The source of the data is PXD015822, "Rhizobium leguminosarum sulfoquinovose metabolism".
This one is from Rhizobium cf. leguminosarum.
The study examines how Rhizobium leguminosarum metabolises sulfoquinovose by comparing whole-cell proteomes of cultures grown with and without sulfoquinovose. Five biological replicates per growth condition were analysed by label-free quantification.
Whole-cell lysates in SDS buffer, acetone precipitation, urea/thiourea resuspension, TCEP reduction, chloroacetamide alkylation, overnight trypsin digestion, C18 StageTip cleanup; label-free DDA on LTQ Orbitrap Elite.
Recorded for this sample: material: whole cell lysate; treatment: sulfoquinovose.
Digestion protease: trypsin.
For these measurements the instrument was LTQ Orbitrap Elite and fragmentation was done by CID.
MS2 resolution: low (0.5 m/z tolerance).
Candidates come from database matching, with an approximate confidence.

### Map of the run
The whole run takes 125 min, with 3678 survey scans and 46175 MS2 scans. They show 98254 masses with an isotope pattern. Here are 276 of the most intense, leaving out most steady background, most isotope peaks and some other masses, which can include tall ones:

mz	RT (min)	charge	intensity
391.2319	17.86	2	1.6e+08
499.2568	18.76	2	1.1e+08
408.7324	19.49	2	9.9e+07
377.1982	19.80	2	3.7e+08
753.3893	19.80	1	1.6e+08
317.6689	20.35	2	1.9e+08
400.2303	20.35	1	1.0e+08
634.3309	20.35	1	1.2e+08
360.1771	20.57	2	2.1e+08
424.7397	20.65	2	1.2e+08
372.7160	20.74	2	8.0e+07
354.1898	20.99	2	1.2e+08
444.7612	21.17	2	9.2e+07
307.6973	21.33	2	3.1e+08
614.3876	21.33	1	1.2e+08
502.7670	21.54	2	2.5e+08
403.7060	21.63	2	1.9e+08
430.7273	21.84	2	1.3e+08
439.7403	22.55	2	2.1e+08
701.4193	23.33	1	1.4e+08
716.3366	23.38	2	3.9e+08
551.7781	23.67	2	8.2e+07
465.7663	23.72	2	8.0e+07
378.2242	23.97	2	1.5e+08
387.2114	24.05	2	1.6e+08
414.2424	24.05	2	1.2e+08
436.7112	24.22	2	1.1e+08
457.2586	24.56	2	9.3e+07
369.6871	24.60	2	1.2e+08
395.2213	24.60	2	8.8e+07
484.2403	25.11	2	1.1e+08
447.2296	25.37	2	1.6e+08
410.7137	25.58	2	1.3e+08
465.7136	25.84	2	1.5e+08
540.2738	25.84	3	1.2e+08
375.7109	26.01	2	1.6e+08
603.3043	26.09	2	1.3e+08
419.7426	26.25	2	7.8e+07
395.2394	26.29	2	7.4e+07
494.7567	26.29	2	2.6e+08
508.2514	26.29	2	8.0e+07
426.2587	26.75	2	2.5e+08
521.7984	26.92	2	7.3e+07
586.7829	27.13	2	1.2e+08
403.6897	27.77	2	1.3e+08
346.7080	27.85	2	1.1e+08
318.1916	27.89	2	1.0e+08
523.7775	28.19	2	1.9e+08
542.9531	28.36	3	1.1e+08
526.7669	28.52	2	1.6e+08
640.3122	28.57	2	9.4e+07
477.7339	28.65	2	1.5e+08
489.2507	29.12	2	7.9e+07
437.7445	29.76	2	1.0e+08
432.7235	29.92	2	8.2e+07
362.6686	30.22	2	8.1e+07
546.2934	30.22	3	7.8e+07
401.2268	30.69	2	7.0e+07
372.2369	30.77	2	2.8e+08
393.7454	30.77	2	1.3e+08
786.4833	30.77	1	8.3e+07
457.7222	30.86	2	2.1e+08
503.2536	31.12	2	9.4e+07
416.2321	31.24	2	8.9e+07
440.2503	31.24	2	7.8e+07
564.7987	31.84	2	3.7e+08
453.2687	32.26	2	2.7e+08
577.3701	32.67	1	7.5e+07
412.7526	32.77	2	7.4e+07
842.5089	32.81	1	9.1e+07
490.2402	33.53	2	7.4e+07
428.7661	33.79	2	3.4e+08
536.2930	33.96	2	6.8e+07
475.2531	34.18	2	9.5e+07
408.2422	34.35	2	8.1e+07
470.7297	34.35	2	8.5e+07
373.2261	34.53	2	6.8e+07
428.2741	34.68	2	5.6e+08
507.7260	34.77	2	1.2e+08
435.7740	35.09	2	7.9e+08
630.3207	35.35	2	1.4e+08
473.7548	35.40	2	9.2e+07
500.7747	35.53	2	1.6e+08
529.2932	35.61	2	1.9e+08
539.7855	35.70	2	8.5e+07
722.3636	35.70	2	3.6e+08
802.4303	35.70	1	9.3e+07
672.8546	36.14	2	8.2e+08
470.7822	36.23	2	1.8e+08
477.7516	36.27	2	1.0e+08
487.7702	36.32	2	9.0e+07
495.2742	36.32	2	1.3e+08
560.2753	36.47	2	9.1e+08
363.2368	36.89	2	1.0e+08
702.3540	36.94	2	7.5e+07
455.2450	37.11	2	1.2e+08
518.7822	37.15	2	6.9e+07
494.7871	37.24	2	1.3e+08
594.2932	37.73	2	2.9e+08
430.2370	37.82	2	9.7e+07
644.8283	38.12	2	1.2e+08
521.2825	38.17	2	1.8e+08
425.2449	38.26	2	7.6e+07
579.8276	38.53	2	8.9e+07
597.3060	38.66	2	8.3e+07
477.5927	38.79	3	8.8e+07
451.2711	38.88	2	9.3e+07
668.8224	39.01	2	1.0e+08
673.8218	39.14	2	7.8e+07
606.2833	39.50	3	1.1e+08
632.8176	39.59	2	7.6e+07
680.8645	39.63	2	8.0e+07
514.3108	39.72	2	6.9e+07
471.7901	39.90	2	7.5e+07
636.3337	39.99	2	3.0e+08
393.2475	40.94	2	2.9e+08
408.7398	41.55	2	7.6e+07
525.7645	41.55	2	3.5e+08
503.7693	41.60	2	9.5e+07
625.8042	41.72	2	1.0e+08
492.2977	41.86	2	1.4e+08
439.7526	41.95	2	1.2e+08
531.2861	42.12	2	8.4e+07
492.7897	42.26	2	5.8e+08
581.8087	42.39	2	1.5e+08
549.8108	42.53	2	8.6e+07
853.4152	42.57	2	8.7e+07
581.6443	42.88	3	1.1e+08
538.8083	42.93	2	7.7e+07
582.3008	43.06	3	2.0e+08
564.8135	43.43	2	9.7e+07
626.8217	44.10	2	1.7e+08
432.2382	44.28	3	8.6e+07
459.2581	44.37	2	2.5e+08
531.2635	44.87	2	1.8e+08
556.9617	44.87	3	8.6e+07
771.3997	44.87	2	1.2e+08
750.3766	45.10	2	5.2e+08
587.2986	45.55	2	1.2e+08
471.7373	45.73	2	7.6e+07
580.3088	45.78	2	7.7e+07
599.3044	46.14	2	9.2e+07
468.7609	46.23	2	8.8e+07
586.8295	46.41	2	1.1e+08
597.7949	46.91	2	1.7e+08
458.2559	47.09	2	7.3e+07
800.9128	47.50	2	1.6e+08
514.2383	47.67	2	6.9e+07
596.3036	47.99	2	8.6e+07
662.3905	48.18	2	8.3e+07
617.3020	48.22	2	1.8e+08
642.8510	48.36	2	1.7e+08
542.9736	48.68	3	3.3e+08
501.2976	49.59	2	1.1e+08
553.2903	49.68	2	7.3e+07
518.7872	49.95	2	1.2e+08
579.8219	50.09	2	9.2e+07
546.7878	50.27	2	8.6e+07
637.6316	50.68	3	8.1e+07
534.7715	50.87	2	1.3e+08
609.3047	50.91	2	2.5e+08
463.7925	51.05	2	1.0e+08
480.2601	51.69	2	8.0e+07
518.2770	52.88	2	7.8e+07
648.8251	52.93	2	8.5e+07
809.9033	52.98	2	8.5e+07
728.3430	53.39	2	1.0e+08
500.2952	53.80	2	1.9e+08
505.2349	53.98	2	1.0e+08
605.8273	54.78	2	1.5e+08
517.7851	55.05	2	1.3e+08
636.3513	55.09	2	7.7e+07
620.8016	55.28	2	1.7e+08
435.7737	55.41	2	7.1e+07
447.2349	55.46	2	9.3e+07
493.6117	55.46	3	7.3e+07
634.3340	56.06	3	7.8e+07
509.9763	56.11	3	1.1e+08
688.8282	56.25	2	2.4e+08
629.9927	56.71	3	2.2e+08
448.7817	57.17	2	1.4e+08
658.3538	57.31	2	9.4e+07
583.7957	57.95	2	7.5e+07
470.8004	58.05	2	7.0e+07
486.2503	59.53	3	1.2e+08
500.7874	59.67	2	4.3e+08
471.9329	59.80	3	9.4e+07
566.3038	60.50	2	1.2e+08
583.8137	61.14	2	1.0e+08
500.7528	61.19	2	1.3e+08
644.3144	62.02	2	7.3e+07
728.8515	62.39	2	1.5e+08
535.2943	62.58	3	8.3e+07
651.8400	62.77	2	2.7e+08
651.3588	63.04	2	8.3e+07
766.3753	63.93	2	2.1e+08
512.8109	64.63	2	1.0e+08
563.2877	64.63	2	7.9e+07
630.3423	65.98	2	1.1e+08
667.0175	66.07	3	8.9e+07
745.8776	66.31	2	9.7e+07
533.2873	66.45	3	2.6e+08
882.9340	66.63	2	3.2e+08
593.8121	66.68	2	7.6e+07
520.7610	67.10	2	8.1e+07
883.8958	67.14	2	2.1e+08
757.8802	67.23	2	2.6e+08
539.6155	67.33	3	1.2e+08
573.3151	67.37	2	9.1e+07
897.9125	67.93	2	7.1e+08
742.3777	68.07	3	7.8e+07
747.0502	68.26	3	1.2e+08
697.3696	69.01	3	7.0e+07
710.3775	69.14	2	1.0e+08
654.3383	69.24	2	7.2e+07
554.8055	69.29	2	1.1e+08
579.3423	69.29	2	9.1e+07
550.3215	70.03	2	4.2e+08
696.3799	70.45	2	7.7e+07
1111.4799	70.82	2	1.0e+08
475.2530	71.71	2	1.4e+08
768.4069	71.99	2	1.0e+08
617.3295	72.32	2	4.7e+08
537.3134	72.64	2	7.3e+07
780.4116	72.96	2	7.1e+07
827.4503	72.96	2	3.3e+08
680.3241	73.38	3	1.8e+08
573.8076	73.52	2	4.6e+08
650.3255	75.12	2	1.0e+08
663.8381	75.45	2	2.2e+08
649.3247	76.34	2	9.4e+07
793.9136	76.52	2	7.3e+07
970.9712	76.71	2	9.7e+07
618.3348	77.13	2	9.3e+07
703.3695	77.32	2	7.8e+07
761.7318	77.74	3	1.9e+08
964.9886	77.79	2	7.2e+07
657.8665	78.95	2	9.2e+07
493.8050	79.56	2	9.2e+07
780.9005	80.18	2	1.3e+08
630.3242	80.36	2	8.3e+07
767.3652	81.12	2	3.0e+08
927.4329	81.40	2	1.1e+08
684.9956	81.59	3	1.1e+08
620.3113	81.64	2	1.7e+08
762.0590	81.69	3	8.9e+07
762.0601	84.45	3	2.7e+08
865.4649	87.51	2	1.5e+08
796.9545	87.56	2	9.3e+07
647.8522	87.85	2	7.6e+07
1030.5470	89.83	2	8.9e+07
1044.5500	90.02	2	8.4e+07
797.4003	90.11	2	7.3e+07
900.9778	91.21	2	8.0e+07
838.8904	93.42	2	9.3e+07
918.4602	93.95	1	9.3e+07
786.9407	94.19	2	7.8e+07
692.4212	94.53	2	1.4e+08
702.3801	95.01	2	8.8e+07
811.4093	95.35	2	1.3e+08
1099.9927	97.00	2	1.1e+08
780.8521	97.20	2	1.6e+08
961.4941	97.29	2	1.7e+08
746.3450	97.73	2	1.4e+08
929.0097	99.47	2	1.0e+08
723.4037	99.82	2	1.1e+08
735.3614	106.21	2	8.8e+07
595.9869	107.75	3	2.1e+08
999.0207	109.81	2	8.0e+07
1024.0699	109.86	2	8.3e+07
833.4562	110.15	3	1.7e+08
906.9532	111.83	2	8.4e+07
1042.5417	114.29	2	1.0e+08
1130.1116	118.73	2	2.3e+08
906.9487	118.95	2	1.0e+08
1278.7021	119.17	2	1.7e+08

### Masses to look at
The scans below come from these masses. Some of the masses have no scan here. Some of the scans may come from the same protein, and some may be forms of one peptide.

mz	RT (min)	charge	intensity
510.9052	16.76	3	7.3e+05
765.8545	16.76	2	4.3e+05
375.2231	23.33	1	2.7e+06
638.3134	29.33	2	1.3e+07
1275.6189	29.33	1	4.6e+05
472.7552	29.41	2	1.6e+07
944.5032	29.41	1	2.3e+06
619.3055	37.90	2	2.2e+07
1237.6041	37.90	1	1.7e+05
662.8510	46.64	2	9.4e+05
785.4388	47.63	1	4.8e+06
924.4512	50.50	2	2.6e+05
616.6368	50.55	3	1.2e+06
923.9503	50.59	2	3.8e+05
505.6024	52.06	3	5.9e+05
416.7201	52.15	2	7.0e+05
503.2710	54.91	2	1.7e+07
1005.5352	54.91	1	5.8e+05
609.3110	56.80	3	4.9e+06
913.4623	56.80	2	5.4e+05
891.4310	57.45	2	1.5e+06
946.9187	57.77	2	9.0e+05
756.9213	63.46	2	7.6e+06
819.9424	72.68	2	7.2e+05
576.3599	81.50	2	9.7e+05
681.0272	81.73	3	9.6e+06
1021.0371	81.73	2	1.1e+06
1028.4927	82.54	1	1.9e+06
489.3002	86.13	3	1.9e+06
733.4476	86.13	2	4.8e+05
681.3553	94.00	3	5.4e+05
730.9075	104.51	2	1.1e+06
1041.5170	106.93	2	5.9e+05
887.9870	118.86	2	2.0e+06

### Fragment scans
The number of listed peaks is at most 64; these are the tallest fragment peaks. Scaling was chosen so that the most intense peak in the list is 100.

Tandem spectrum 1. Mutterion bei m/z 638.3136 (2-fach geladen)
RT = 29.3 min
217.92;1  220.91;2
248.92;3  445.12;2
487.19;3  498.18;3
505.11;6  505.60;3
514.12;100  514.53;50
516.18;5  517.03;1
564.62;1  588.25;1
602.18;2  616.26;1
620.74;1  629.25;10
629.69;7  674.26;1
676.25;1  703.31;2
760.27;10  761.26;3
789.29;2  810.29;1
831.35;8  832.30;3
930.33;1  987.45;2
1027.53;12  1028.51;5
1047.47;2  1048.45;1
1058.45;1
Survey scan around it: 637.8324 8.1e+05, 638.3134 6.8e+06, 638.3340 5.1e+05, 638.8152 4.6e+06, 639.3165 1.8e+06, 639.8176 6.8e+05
Match: FTPVAGTDGPDAK (almost certain)
Protein: Helicase (HLI17_05730, A0A7Y2R1W6, Rhizobium laguerreae)
Peak annotations:
a2: 220.91
b2: 248.92
b4: 445.12
y5: 487.19
b5-18: 498.18
y11-18^2: 505.11
y11^2: 514.12
b5: 516.18
b5+i: 517.03
p-18^2: 629.25
b7: 674.26
y8: 760.27
b8: 789.29
y9: 831.35
y9+i: 832.30
y11: 1027.53
y11+i: 1028.51
b11: 1058.45

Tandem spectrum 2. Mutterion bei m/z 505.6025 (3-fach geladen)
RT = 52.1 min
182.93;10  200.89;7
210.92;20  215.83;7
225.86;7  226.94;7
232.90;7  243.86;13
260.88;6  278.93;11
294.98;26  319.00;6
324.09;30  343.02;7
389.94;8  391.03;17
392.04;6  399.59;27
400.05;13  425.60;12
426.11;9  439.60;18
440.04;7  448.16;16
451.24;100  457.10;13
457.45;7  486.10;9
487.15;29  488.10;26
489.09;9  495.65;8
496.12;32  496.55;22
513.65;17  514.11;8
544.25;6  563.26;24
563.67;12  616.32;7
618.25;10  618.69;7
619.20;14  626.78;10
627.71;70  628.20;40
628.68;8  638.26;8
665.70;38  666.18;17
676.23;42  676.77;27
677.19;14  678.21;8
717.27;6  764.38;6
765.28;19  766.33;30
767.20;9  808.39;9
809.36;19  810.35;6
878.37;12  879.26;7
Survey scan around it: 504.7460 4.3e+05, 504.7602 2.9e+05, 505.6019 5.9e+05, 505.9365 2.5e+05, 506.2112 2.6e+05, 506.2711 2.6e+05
Match: YPEVIDLADRPAR (almost certain)
Protein: Helicase (HLI17_05730, A0A7Y2R1W6, Rhizobium laguerreae)
Peak annotations:
y7^2: 399.59
b8^2: 451.24
y8^2: 457.10
y9^2: 513.65
y10^2: 563.26
y11^2: 627.71
y12^2: 676.23
b6: 717.27

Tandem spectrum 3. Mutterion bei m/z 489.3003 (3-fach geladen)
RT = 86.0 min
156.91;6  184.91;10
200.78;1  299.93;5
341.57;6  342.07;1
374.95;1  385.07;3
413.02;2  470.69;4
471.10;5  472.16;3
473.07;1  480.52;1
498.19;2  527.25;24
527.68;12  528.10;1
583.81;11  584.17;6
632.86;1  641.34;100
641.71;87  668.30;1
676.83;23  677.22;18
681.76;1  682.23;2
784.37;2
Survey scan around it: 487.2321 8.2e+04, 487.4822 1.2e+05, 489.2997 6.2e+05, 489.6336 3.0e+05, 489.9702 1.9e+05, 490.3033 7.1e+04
Match: LADIIRPLLQWK (almost certain)
Protein: Helicase (HLI17_05730, A0A7Y2R1W6, Rhizobium laguerreae)
Peak annotations:
a2: 156.91
b2: 184.91
b3: 299.93
b6^2: 341.57
a4: 385.07
b4: 413.02
y7^2: 471.10
y8^2: 527.25
y9^2: 583.81
y10^2: 641.34
y11^2: 676.83
b6: 682.23
y6: 784.37

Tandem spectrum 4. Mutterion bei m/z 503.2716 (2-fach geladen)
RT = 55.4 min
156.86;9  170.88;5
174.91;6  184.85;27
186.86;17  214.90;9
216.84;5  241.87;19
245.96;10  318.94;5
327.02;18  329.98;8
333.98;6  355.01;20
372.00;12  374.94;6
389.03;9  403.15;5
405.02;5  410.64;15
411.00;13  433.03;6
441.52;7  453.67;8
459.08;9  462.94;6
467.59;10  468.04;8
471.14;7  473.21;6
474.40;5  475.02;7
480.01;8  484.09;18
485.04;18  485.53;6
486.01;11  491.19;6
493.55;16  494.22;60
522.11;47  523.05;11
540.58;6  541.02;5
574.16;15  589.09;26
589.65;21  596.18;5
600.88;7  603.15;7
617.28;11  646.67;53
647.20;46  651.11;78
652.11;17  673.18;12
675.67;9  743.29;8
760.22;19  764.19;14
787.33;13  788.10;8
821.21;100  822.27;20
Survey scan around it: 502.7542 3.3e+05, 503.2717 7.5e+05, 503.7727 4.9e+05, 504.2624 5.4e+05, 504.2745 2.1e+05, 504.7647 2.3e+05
Match: ALGLEFEAR (almost certain)
Protein: Helicase (HLI17_05730, A0A7Y2R1W6, Rhizobium laguerreae)
Peak annotations:
a2 or y1-18: 156.86
y1: 174.91
b2: 184.85
b3: 241.87
y2: 245.96
a4: 327.02
b4: 355.01
y3: 374.94
y7^2: 411.00
y8^2: 467.59
b5: 484.09
p-18^2: 494.22
y4: 522.11
y4+i: 523.05
a6: 603.15
y5: 651.11
y5+i: 652.11
b7: 760.22
y6: 764.19
y7: 821.21
y7+i: 822.27

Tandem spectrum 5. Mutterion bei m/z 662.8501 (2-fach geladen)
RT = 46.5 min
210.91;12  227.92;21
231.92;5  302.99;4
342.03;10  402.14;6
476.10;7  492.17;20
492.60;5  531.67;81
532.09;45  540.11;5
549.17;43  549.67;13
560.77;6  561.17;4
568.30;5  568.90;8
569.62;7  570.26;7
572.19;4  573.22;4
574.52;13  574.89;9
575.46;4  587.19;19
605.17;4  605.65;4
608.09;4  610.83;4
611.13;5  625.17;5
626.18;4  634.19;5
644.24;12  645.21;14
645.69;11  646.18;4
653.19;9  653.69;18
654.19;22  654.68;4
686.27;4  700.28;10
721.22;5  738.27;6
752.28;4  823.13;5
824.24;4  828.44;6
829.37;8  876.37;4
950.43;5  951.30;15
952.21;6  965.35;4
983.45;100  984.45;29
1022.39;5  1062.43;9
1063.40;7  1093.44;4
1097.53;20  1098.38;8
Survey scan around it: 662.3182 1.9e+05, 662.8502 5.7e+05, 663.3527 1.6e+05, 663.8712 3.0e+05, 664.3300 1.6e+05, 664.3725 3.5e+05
Match: NLNPGELGQVAGR (almost certain)
Protein: Helicase (HLI17_05730, A0A7Y2R1W6, Rhizobium laguerreae)
Peak annotations:
b2-17: 210.91
b2: 227.92
y2: 231.92
y3: 302.99
b3: 342.03
y4: 402.14
y10^2: 492.17
y11^2: 549.17
y6-17: 570.26
y6: 587.19
b6-17: 608.09
b6: 625.17
p-18^2: 653.69
y7: 700.28
b7-17: 721.22
b7: 738.27
y8: 829.37
y10-18: 965.35
y10: 983.45
y10+i: 984.45
b10: 1022.39
b11: 1093.44
y11: 1097.53
y11+i: 1098.38

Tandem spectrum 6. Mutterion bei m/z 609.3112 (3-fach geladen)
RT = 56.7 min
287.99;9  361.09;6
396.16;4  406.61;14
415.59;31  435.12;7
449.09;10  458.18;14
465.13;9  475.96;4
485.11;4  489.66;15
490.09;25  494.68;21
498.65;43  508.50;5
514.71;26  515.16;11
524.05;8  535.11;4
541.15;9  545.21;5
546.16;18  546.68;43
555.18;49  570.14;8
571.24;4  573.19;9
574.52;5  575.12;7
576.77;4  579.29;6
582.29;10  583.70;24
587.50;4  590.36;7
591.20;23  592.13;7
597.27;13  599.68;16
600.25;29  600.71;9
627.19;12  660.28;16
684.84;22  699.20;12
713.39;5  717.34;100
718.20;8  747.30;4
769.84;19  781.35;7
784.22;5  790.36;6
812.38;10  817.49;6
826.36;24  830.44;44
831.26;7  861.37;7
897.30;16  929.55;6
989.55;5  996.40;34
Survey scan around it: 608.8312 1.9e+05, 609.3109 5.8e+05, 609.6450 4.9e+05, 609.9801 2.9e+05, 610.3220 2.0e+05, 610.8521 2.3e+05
Match: MHAAGNSDLVIGSDGLIR (almost certain)
Protein: Helicase (HLI17_05730, A0A7Y2R1W6, Rhizobium laguerreae)
Peak annotations:
y8^2: 415.59
b9^2: 449.09
y4: 458.18
y9^2: 465.13
b10-18^2: 489.66
b10^2: 498.65
b11-18^2: 546.16
b11^2: 555.18
y5: 573.19
y11^2: 579.29
b6: 582.29
b12^2: 583.70
b13^2: 627.19
y6: 660.28
b14^2: 684.84
b15^2: 713.39
y7: 717.34
y7+i: 718.20
b16^2: 769.84
b8: 784.22
y8-18: 812.38
b17^2: 826.36
y8: 830.44
y8+i: 831.26
b9: 897.30
y9: 929.55
b10: 996.40

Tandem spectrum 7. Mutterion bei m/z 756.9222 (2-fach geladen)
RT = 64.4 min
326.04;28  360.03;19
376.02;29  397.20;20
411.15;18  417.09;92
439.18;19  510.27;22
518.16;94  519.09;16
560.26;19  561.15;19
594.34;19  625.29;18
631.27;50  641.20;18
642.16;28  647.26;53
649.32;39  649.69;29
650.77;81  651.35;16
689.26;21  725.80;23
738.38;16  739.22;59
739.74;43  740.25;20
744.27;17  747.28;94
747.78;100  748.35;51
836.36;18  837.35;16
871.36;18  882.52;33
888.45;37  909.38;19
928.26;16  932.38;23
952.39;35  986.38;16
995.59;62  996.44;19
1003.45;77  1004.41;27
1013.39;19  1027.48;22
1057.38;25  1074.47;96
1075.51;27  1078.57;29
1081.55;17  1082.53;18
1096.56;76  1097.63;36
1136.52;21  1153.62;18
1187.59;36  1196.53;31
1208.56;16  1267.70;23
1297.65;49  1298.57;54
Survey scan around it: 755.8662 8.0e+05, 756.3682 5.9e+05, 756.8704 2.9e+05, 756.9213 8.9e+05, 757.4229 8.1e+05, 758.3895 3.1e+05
Match: VILLADEQLTGNAR (almost certain)
Protein: Helicase (HLI17_05730, A0A7Y2R1W6, Rhizobium laguerreae)
Peak annotations:
y3: 360.03
y4: 417.09
b4: 439.18
b5: 510.27
y5: 518.16
y5+i: 519.09
y11^2: 594.34
b6: 625.29
y6: 631.27
y12^2: 650.77
p-18^2: 747.78
y8-17: 871.36
b8: 882.52
y8: 888.45
y9-17: 986.38
b9: 995.59
b9+i: 996.44
y9: 1003.45
y9+i: 1004.41
y10: 1074.47
y10+i: 1075.51
b10-18: 1078.57
b10: 1096.56
b10+i: 1097.63
b11-17: 1136.52
b11: 1153.62
y11: 1187.59
b12: 1267.70

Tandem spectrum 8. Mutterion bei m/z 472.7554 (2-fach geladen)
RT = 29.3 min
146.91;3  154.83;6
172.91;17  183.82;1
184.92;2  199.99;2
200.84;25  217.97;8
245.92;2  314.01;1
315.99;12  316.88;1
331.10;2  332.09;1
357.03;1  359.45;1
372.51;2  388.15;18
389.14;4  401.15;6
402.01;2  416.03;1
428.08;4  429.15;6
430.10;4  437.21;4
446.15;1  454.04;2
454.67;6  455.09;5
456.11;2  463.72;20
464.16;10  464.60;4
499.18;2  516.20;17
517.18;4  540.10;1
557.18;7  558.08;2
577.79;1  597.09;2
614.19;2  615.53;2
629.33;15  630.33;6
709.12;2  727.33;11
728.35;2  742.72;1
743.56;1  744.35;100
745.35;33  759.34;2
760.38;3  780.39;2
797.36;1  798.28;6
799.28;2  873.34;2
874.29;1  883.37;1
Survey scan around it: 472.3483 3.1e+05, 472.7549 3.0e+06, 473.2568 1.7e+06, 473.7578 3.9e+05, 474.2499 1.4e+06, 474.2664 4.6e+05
Match: AEDLQGLAK (almost certain)
Protein: Helicase (HLI17_05730, A0A7Y2R1W6, Rhizobium laguerreae)
Peak annotations:
y1: 146.91
a2: 172.91
y2-18: 199.99
y2: 217.97
b3: 315.99
y4: 388.15
y4+i: 389.14
a4: 401.15
b4: 429.15
y8^2: 437.21
p-18^2: 463.72
y5: 516.20
y5+i: 517.18
b5: 557.18
b5+i: 558.08
y6: 629.33
y6+i: 630.33
b7 or y7-17: 727.33
y7: 744.35
y7+i: 745.35
b8: 798.28
b8+i: 799.28

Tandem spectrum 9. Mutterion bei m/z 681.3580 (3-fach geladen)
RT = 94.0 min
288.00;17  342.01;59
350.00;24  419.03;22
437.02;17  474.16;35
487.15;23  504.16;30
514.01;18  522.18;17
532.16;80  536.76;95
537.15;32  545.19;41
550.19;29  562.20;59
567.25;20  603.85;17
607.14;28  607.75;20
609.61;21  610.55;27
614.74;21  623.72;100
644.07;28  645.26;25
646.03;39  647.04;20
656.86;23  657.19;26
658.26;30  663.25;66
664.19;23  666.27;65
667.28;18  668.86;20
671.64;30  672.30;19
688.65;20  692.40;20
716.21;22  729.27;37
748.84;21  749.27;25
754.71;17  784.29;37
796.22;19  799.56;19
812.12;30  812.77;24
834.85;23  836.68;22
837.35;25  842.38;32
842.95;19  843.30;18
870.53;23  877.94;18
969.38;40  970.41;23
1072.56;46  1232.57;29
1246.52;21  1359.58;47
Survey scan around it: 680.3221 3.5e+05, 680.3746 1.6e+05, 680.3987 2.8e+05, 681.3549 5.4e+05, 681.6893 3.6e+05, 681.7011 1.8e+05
Match: N(+0.98)DGLDKPGYGDLIPVLAAGR (more likely than not)
Protein: Helicase (HLI17_05730, A0A7Y2R1W6, Rhizobium laguerreae), if the peptide is right
Peak annotations:
b3: 288.00
y5: 487.15
b11^2: 567.25
b12^2: 623.72
b14^2: 729.27
b16^2: 834.85
b17^2: 870.53
y17^2: 877.94
b12: 1246.52
b13: 1359.58

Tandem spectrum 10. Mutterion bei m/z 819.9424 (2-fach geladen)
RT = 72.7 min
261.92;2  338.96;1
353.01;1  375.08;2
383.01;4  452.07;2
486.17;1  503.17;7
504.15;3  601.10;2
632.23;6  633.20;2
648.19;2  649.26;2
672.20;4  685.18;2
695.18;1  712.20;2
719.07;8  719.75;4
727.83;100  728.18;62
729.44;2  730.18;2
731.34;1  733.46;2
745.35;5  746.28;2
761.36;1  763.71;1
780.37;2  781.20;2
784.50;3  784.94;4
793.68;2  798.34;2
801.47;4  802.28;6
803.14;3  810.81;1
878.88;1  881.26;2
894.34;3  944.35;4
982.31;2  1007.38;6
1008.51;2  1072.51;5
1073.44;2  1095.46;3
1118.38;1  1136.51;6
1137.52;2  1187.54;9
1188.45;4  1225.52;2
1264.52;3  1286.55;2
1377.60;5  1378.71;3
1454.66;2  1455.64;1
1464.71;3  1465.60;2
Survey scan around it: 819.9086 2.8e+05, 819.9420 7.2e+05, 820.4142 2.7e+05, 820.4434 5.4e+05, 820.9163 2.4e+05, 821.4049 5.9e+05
Match: ALPAVDQQALEQLSR (almost certain)
Protein: Helicase (HLI17_05730, A0A7Y2R1W6, Rhizobium laguerreae)
Peak annotations:
y3: 375.08
b5: 452.07
y4: 503.17
y4+i: 504.15
y5: 632.23
y5+i: 633.20
y13-18^2: 719.07
y13^2: 727.83
y6: 745.35
y6+i: 746.28
y14^2: 784.50
y7-18: 798.34
b9: 894.34
y8: 944.35
b10: 1007.38
b10+i: 1008.51
y9: 1072.51
y9+i: 1073.44
b11: 1136.51
b11+i: 1137.52
y10: 1187.54
y10+i: 1188.45
b12: 1264.52
y11: 1286.55
b13: 1377.60
b13+i: 1378.71
b14: 1464.71
b14+i: 1465.60

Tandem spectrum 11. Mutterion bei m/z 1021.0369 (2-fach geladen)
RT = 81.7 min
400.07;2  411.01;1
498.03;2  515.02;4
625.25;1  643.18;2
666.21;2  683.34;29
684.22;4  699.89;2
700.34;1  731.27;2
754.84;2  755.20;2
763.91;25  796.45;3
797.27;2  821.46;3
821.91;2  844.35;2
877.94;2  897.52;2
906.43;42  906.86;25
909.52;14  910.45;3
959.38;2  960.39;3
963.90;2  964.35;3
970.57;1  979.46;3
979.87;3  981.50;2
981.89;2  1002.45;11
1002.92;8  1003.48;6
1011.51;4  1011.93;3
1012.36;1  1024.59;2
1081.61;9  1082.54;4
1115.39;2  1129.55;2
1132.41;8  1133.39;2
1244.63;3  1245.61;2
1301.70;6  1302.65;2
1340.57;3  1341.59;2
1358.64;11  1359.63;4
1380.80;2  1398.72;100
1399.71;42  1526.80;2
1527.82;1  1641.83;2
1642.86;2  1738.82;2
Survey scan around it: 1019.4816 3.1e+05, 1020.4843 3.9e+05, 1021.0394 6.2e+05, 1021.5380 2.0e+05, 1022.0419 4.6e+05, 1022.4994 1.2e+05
Match: NDGLDKPGYGDLIPVLAAGR (almost certain)
Protein: Helicase (HLI17_05730, A0A7Y2R1W6, Rhizobium laguerreae)
Peak annotations:
b5-17: 498.03
b5: 515.02
b6-18: 625.25
b6: 643.18
y7: 683.34
y7+i: 684.22
y14^2: 699.89
y15-18^2: 754.84
y15^2: 763.91
y8: 796.45
y16^2: 821.46
y17^2: 877.94
y18^2: 906.43
y9: 909.52
y9+i: 910.45
b9: 960.39
y19^2: 963.90
p-18^2: 1011.93
y10: 1024.59
y11: 1081.61
y11+i: 1082.54
b11-17: 1115.39
b11: 1132.41
b11+i: 1133.39
y12: 1244.63
y13: 1301.70
y13+i: 1302.65
b13-18: 1340.57
b13: 1358.64
b13+i: 1359.63
y14: 1398.72
y14+i: 1399.71
b17: 1738.82

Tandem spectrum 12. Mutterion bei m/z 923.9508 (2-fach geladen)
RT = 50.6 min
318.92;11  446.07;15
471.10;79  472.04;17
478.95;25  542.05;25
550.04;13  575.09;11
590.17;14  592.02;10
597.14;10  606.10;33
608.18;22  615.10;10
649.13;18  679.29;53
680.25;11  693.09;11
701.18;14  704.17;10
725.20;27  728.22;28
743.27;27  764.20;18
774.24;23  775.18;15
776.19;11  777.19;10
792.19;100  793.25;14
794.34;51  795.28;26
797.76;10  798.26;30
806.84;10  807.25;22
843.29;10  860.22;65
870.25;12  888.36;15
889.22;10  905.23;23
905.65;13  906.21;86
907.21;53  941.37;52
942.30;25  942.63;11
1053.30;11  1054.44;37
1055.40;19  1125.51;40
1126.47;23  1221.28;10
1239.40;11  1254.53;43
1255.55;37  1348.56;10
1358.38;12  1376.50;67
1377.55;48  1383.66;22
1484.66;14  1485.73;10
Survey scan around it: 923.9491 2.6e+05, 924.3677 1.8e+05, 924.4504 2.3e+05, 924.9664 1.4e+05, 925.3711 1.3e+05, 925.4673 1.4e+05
Match: YAQTEEALFDAHPNIK (almost certain)
Protein: a variant or close relative of Glutathione S-transferase family protein (HLI17_09215, A0A7Y2R3I6, Rhizobium laguerreae)
Peak annotations:
b4-18: 446.07
y4: 471.10
y4+i: 472.04
b5-18: 575.09
y5-18: 590.17
y5: 608.18
y6: 679.29
y6+i: 680.25
b6-18: 704.17
b7: 793.25
y7: 794.34
y7+i: 795.28
y14^2: 806.84
b8-18: 888.36
b8-18+i: 889.22
b8: 906.21
b8+i: 907.21
y8: 941.37
y8+i: 942.30
b9: 1053.30
y9: 1054.44
y9+i: 1055.40
y10: 1125.51
y10+i: 1126.47
b11: 1239.40
y11: 1254.53
y11+i: 1255.55
a12: 1348.56
b12: 1376.50
b12+i: 1377.55
y12: 1383.66
y13: 1484.66
y13+i: 1485.73

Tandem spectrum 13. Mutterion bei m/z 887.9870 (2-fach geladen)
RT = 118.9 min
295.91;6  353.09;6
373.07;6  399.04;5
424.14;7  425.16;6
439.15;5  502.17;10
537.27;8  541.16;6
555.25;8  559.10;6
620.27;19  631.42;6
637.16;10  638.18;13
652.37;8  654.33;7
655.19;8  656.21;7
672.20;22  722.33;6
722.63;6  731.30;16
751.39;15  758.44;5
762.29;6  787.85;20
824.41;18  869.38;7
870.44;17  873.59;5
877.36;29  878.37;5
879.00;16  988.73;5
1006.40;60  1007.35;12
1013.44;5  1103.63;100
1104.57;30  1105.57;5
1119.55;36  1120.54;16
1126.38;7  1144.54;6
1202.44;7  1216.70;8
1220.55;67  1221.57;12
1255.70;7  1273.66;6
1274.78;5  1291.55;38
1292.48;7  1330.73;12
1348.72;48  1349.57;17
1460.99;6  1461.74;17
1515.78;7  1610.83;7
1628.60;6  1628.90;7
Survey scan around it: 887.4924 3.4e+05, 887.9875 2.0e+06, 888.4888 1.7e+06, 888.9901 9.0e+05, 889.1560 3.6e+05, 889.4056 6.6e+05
Match: LSILGATLEDMEEILK (highly likely)
Protein: Helicase (HLI17_05730, A0A7Y2R1W6, Rhizobium laguerreae)
Peak annotations:
y4: 502.17
b6-18: 537.27
b6: 555.25
y5: 631.42
y13-18^2: 722.33
y13^2: 731.30
b8-18: 751.39
y6: 762.29
y14^2: 787.85
a9: 870.44
y7: 877.36
y7+i: 878.37
p-18^2: 879.00
y8: 1006.40
y8+i: 1007.35
b10: 1013.44
y9: 1119.55
y9+i: 1120.54
b11: 1144.54
y10-18: 1202.44
y10: 1220.55
y10+i: 1221.57
b12-18: 1255.70
y11: 1291.55
y11+i: 1292.48
y12: 1348.72
y12+i: 1349.57
y13: 1461.74
b14: 1515.78
b15-18: 1610.83
b15: 1628.90

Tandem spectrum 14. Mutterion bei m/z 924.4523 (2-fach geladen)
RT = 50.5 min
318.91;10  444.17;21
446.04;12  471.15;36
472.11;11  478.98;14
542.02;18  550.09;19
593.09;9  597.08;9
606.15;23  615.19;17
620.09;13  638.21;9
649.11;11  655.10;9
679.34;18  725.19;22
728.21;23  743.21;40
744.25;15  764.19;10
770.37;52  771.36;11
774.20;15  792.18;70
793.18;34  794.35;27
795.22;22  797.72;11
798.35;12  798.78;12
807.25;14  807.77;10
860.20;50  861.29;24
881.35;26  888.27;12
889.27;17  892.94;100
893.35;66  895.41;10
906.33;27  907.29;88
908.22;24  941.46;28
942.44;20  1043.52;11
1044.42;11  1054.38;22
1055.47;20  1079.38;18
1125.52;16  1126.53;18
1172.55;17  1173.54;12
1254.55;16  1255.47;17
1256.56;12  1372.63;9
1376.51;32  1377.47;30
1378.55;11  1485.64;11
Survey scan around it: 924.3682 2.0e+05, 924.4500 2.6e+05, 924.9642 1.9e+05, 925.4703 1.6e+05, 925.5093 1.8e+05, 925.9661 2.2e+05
Match: YAQTEEALFDAHPNIK with an M+1 precursor (almost certain)
Protein: a variant or close relative of Glutathione S-transferase family protein (HLI17_09215, A0A7Y2R3I6, Rhizobium laguerreae)
Peak annotations:
b4-18: 446.04
y4: 471.15
y4+i: 472.11
b5: 593.09
y6: 679.34
y13^2: 743.21
b8-18: 888.27
b8-17: 889.27
b8: 906.33
y8: 941.46
y8+i: 942.44
y9: 1054.38
y10: 1125.52
y11: 1254.55
b12: 1376.51
b12+i: 1377.47

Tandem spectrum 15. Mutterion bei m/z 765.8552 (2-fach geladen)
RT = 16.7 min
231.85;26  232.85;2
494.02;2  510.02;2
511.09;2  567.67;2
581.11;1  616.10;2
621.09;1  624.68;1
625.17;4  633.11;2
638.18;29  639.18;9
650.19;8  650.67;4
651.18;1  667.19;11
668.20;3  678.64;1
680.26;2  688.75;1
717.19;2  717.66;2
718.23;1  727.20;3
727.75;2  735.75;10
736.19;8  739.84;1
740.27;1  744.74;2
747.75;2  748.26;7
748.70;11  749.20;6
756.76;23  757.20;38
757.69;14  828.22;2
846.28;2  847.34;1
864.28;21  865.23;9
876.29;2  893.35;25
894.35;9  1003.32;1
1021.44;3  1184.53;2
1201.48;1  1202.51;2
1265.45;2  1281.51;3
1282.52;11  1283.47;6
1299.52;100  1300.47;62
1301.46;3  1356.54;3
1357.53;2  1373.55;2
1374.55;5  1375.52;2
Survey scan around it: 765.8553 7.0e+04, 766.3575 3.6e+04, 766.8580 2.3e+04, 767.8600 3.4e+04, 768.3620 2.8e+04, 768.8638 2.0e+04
Match: PGQNNRPEGAYDGR (almost certain)
Protein: Helicase (HLI17_05730, A0A7Y2R1W6, Rhizobium laguerreae)
Peak annotations:
y2: 231.85
y10^2: 567.67
y11^2: 625.17
y6: 638.18
y6+i: 639.18
b6-17: 650.19
b6: 667.19
b6+i: 668.20
y13^2: 717.19
a7: 736.19
p-18^2: 756.76
y8-18: 846.28
y8: 864.28
y8+i: 865.23
b8-17: 876.29
b8: 893.35
b8+i: 894.35
b10: 1021.44
b11: 1184.53
b12-18: 1281.51
b12-17: 1282.52
b12-17+i: 1283.47
b12: 1299.52
b12+i: 1300.47
b13: 1356.54
b13+i: 1357.53

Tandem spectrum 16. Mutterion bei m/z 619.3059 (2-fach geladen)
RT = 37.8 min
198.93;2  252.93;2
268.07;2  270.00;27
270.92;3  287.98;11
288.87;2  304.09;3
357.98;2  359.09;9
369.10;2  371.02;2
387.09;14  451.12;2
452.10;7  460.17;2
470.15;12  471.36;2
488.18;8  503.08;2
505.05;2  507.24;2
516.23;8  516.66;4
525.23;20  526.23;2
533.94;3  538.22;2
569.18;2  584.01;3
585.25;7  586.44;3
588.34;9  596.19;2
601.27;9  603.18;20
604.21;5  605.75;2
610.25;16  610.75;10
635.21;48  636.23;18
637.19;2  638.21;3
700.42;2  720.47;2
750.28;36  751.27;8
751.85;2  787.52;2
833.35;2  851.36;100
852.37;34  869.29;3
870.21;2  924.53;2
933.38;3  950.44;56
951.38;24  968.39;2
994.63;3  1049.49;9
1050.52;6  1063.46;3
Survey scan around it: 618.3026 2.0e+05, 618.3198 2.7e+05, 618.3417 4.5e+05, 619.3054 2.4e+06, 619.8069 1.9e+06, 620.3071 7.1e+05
Match: TSVVTDPSFER (almost certain)
Protein: Helicase (HLI17_05730, A0A7Y2R1W6, Rhizobium laguerreae)
Peak annotations:
b3-18: 270.00
b3: 287.98
y2: 304.09
a4: 359.09
b4-18: 369.10
b4: 387.09
y3: 451.12
b5-18: 470.15
b5: 488.18
y9-18^2: 516.23
y9^2: 525.23
y4: 538.22
b6-18: 585.25
b6-18+i: 586.44
b6: 603.18
b6+i: 604.21
p-18^2: 610.25
y5: 635.21
y5+i: 636.23
y6: 750.28
y6+i: 751.27
y7: 851.36
y7+i: 852.37
y8-17: 933.38
y8: 950.44
y8+i: 951.38
y9: 1049.49
y9+i: 1050.52
b10: 1063.46

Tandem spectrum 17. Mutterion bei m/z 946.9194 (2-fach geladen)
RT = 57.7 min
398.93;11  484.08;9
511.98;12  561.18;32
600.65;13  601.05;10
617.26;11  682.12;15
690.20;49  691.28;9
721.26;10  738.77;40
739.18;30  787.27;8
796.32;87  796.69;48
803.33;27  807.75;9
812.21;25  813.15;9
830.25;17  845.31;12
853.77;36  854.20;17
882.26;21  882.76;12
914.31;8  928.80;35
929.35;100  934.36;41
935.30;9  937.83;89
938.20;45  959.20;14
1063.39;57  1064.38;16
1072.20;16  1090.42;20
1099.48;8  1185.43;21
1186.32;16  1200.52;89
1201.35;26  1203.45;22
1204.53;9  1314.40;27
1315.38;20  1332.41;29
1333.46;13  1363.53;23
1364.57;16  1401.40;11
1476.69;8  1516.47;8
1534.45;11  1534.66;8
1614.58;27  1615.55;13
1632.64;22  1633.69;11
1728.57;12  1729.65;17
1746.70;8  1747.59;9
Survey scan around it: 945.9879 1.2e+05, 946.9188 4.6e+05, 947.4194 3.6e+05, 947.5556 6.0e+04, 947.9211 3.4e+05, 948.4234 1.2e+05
Match: no reliable match

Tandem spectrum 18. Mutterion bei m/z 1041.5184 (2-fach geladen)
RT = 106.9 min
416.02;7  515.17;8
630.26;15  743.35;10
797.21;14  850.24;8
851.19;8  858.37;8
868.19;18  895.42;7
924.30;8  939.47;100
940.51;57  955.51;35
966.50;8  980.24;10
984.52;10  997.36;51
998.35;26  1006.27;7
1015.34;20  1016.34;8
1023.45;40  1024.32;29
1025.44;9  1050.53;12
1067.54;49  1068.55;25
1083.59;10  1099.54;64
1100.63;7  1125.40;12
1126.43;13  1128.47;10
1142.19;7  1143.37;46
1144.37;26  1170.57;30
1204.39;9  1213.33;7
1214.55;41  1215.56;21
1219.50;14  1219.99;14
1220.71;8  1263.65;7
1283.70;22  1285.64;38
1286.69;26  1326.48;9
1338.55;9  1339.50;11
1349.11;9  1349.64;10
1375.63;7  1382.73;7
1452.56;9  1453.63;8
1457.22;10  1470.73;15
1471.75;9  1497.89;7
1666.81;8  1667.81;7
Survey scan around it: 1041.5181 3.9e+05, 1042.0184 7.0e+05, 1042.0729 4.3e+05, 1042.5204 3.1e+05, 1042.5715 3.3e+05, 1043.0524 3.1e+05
Match: AYDFDGQAFQPVLDVLQR (almost certain)
Protein: CtpF protein (A4A59_22920, A0A154IFA0, Rhizobium leguminosarum)
Peak annotations:
y4: 515.17
y5: 630.26
y6: 743.35
b7: 797.21
b8-18: 850.24
b8-17: 851.19
b8: 868.19
y16^2: 924.30
y8: 939.47
y8+i: 940.51
b9-18: 997.36
b9: 1015.34
b9+i: 1016.34
y9-17: 1050.53
y9: 1067.54
y9+i: 1068.55
b10-18: 1125.40
b10-17: 1126.43
b10: 1143.37
b10+i: 1144.37
y10: 1214.55
y10+i: 1215.56
y11: 1285.64
y11+i: 1286.69
b12: 1339.50
b13: 1452.56
y13: 1470.73
y13+i: 1471.75
b15: 1666.81
b15+i: 1667.81

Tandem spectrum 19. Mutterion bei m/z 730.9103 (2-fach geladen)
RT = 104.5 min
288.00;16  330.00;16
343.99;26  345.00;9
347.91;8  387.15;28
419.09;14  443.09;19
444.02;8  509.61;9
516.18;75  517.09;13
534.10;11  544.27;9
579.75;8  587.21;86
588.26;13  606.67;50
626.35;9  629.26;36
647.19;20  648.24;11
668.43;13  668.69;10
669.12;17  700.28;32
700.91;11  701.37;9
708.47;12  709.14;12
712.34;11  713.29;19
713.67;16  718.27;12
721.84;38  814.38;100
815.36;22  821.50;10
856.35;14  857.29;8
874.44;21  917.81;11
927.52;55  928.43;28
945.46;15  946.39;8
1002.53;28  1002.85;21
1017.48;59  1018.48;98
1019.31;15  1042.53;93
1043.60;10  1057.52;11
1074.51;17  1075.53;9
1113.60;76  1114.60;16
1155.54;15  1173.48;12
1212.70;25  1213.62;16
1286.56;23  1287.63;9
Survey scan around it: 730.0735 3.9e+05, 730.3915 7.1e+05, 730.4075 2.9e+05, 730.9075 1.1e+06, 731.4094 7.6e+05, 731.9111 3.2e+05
Match: FTVADLNIAEVLR (highly likely); else FTVADLNLAEVLR (less likely)
The I/L forms fit the peaks equally well.
Protein: Glutathione S-transferase family protein (HLI17_09215, A0A7Y2R3I6, Rhizobium laguerreae)
Peak annotations for the leading candidate:
y2: 288.00
b3-18: 330.00
y3: 387.15
b4: 419.09
y4: 516.18
y4+i: 517.09
b5: 534.10
y5: 587.21
y5+i: 588.26
y11^2: 606.67
b6-18: 629.26
b6: 647.19
b6+i: 648.24
y6: 700.28
p-18^2: 721.84
y7: 814.38
y7+i: 815.36
b8-18: 856.35
b8-18+i: 857.29
b8: 874.44
y8: 927.52
b9: 945.46
b9+i: 946.39
y9: 1042.53
y9+i: 1043.60
b10-17: 1057.52
b10: 1074.51
b10+i: 1075.53
y10: 1113.60
y10+i: 1114.60
b11-18: 1155.54
b11: 1173.48
y11: 1212.70
y11+i: 1213.62
b12: 1286.56
b12+i: 1287.63

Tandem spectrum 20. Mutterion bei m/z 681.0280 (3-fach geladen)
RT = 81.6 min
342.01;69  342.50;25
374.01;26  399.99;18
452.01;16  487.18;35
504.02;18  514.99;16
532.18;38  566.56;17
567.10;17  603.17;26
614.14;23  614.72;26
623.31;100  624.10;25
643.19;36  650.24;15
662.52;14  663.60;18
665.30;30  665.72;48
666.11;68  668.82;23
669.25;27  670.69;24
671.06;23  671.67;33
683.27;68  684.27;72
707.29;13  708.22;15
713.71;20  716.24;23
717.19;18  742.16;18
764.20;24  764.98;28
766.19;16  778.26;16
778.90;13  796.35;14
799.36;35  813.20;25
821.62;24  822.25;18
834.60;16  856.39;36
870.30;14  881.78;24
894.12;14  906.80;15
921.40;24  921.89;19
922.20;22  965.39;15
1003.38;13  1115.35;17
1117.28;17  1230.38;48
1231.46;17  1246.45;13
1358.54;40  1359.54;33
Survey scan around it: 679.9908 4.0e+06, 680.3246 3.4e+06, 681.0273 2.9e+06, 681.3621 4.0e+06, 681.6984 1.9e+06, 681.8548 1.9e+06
The same neutral mass as scan 11, in a different charge state and at about the same time. Shared peaks include that scan's b5, b6, b13, y7, y8 and y16^2.
Match: NDGLDKPGYGDLIPVLAAGR (almost certain)
Protein: Helicase (HLI17_05730, A0A7Y2R1W6, Rhizobium laguerreae)
Peak annotations:
y4: 374.01
b4: 399.99
y5: 487.18
b5: 514.99
b11^2: 566.56
b12^2 or y12^2: 623.31
b6: 643.19
y7-18: 665.30
b13-18^2: 670.69
y7: 683.27
y8: 796.35
y16^2: 821.62
b16^2: 834.60
b13: 1358.54
b13+i: 1359.54

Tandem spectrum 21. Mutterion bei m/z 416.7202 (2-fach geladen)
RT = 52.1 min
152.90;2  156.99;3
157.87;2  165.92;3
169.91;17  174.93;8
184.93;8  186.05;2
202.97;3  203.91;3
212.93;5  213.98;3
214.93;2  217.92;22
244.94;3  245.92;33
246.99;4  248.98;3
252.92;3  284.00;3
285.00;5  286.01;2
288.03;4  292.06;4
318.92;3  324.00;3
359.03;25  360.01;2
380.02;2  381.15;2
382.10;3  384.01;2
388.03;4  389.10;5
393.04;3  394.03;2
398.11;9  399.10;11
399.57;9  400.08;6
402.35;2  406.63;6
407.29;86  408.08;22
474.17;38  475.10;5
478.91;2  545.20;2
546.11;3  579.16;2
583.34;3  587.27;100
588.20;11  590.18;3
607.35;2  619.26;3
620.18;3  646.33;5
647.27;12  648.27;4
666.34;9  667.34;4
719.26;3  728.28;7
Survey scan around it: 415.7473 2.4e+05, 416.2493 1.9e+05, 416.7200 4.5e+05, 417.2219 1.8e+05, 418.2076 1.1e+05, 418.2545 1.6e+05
Match: NMLDALR (almost certain)
Protein: CtpF protein (A4A59_22920, A0A154IFA0, Rhizobium leguminosarum)
Peak annotations:
y1-18: 156.99
y1: 174.93
a2: 217.92
b2: 245.92
y2: 288.03
b3 or y3: 359.03
p-18^2: 407.29
y4: 474.17
y4+i: 475.10
b5: 545.20
y5: 587.27
y5+i: 588.20

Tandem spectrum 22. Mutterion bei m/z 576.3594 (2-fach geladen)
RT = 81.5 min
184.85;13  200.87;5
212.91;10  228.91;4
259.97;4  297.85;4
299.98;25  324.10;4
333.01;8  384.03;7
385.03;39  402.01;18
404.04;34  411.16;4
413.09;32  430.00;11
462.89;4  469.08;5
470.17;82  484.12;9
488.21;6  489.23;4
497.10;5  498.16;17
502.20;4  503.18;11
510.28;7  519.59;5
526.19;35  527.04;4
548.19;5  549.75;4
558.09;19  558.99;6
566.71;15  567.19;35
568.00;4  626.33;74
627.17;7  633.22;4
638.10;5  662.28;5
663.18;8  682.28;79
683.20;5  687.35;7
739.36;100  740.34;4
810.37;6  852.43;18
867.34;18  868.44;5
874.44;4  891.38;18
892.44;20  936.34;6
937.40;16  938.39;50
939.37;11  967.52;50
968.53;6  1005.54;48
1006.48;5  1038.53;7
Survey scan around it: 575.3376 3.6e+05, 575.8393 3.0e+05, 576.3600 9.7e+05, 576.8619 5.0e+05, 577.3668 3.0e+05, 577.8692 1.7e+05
Compared with scan 3, the neutral mass is about 314.17 Da lighter. The peaks in common include scan 3's b2, b3, b4 and b6. Moved by the same mass, divided by the ion's charge: that scan's y6 to 470.17 (y4 here), y10^2 to 484.12 (y8^2 here).
Match: LADIIRPLLQ (almost certain)
Protein: Helicase (HLI17_05730, A0A7Y2R1W6, Rhizobium laguerreae)
Peak annotations:
b2: 184.85
y2: 259.97
b3: 299.98
b4: 413.09
y4: 470.17
y8^2: 484.12
b9^2: 503.18
b5: 526.19
b5+i: 527.04
p-18^2: 567.19
y5: 626.33
y5+i: 627.17
b6: 682.28
b6+i: 683.20
y6: 739.36
y6+i: 740.34
y7: 852.43
b8-18: 874.44
b8: 892.44
y8: 967.52
y8+i: 968.53
b9: 1005.54
b9+i: 1006.48
y9: 1038.53

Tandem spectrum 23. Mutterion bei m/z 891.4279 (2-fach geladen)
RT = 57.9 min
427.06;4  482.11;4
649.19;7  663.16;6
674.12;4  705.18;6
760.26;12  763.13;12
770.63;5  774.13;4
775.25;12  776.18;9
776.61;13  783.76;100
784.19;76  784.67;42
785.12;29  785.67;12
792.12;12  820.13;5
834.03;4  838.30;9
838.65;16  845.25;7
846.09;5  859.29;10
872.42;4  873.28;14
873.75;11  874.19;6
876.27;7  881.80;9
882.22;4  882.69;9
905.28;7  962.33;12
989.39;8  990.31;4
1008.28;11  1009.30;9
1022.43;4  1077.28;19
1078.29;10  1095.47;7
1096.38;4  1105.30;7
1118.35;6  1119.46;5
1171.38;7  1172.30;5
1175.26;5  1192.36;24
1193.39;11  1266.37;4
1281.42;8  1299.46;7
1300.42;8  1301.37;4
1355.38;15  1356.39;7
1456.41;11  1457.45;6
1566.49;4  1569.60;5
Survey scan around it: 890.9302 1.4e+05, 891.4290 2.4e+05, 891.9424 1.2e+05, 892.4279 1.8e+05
Match: IVLTYDN(+0.98)GLENSEEGK (almost certain)
Protein: Glutathione S-transferase family protein (HLI17_09215, A0A7Y2R3I6, Rhizobium laguerreae)
Peak annotations:
b4: 427.06
y6: 663.16
b6: 705.18
y7-18: 774.13
y7-17: 775.25
y7: 792.12
b7: 820.13
b8-18: 859.29
p-18^2: 882.22
y8: 905.28
y9: 962.33
b9: 990.31
y10: 1077.28
y10+i: 1078.29
y11-17: 1175.26
y11: 1192.36
y11+i: 1193.39
y12: 1355.38
y12+i: 1356.39
y13: 1456.41
y13+i: 1457.45
y14: 1569.60

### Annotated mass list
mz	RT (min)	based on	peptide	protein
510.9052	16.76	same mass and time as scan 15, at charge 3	PGQNNRPEGAYDGR	Helicase (A0A7Y2R1W6)
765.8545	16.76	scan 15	PGQNNRPEGAYDGR	Helicase (A0A7Y2R1W6)
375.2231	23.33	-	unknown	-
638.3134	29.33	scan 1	FTPVAGTDGPDAK	Helicase (A0A7Y2R1W6)
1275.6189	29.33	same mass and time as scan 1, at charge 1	FTPVAGTDGPDAK	Helicase (A0A7Y2R1W6)
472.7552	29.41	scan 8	AEDLQGLAK	Helicase (A0A7Y2R1W6)
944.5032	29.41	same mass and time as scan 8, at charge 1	AEDLQGLAK	Helicase (A0A7Y2R1W6)
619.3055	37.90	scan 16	TSVVTDPSFER	Helicase (A0A7Y2R1W6)
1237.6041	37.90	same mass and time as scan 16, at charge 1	TSVVTDPSFER	Helicase (A0A7Y2R1W6)
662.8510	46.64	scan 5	NLNPGELGQVAGR	Helicase (A0A7Y2R1W6)
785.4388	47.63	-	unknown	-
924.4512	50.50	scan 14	YAQTEEALFDAHPNIK with an M+1 precursor	a variant or close relative of Glutathione S-transferase family protein (A0A7Y2R3I6)
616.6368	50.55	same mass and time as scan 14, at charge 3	YAQTEEALFDAHPNIK with an M+1 precursor	a variant or close relative of Glutathione S-transferase family protein (A0A7Y2R3I6)
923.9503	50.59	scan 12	YAQTEEALFDAHPNIK	a variant or close relative of Glutathione S-transferase family protein (A0A7Y2R3I6)
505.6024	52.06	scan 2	YPEVIDLADRPAR	Helicase (A0A7Y2R1W6)
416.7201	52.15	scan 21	NMLDALR	CtpF protein (A0A154IFA0)
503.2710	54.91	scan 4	ALGLEFEAR	Helicase (A0A7Y2R1W6)
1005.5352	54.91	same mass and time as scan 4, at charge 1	ALGLEFEAR	Helicase (A0A7Y2R1W6)
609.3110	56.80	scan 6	MHAAGNSDLVIGSDGLIR	Helicase (A0A7Y2R1W6)
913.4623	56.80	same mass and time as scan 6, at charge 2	MHAAGNSDLVIGSDGLIR	Helicase (A0A7Y2R1W6)
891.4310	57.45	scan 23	IVLTYDN(+0.98)GLENSEEGK	Glutathione S-transferase family protein (A0A7Y2R3I6)
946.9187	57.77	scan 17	unknown	-
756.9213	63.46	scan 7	VILLADEQLTGNAR	Helicase (A0A7Y2R1W6)
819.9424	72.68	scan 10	ALPAVDQQALEQLSR	Helicase (A0A7Y2R1W6)
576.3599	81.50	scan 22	LADIIRPLLQ	Helicase (A0A7Y2R1W6)
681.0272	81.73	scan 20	NDGLDKPGYGDLIPVLAAGR	Helicase (A0A7Y2R1W6)
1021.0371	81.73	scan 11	NDGLDKPGYGDLIPVLAAGR	Helicase (A0A7Y2R1W6)
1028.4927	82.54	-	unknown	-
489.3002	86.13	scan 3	LADIIRPLLQWK	Helicase (A0A7Y2R1W6)
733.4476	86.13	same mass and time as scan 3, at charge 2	LADIIRPLLQWK	Helicase (A0A7Y2R1W6)
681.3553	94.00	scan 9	N(+0.98)DGLDKPGYGDLIPVLAAGR (uncertain)	Helicase (A0A7Y2R1W6), if the peptide is right
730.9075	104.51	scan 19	FTVADLNIAEVLR	Glutathione S-transferase family protein (A0A7Y2R3I6)
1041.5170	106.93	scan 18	AYDFDGQAFQPVLDVLQR	CtpF protein (A0A154IFA0)
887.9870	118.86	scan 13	LSILGATLEDMEEILK	Helicase (A0A7Y2R1W6)

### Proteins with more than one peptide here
- Scans 1, 2, 3, 4, 5, 6, 7, 8, 10, 11, 13, 15, 16, 20 and 22: 14 peptides of Helicase (HLI17_05730, A0A7Y2R1W6, Rhizobium laguerreae). These scans cover residues 257-269, 338-365, 517-529, 538-546, 550-567, 587-600, 628-636, 703-733, 757-782 and 791-806 of its 1090 residues. Scan 9 may belong here too.
- Scans 12, 14, 19 and 23: 3 peptides of Glutathione S-transferase family protein (HLI17_09215, A0A7Y2R3I6, Rhizobium laguerreae) or of its close relatives.
- Scans 18 and 21: 2 peptides of CtpF protein (A4A59_22920, A0A154IFA0, Rhizobium leguminosarum). These scans cover residues 260-277 and 320-326 of its 425 residues.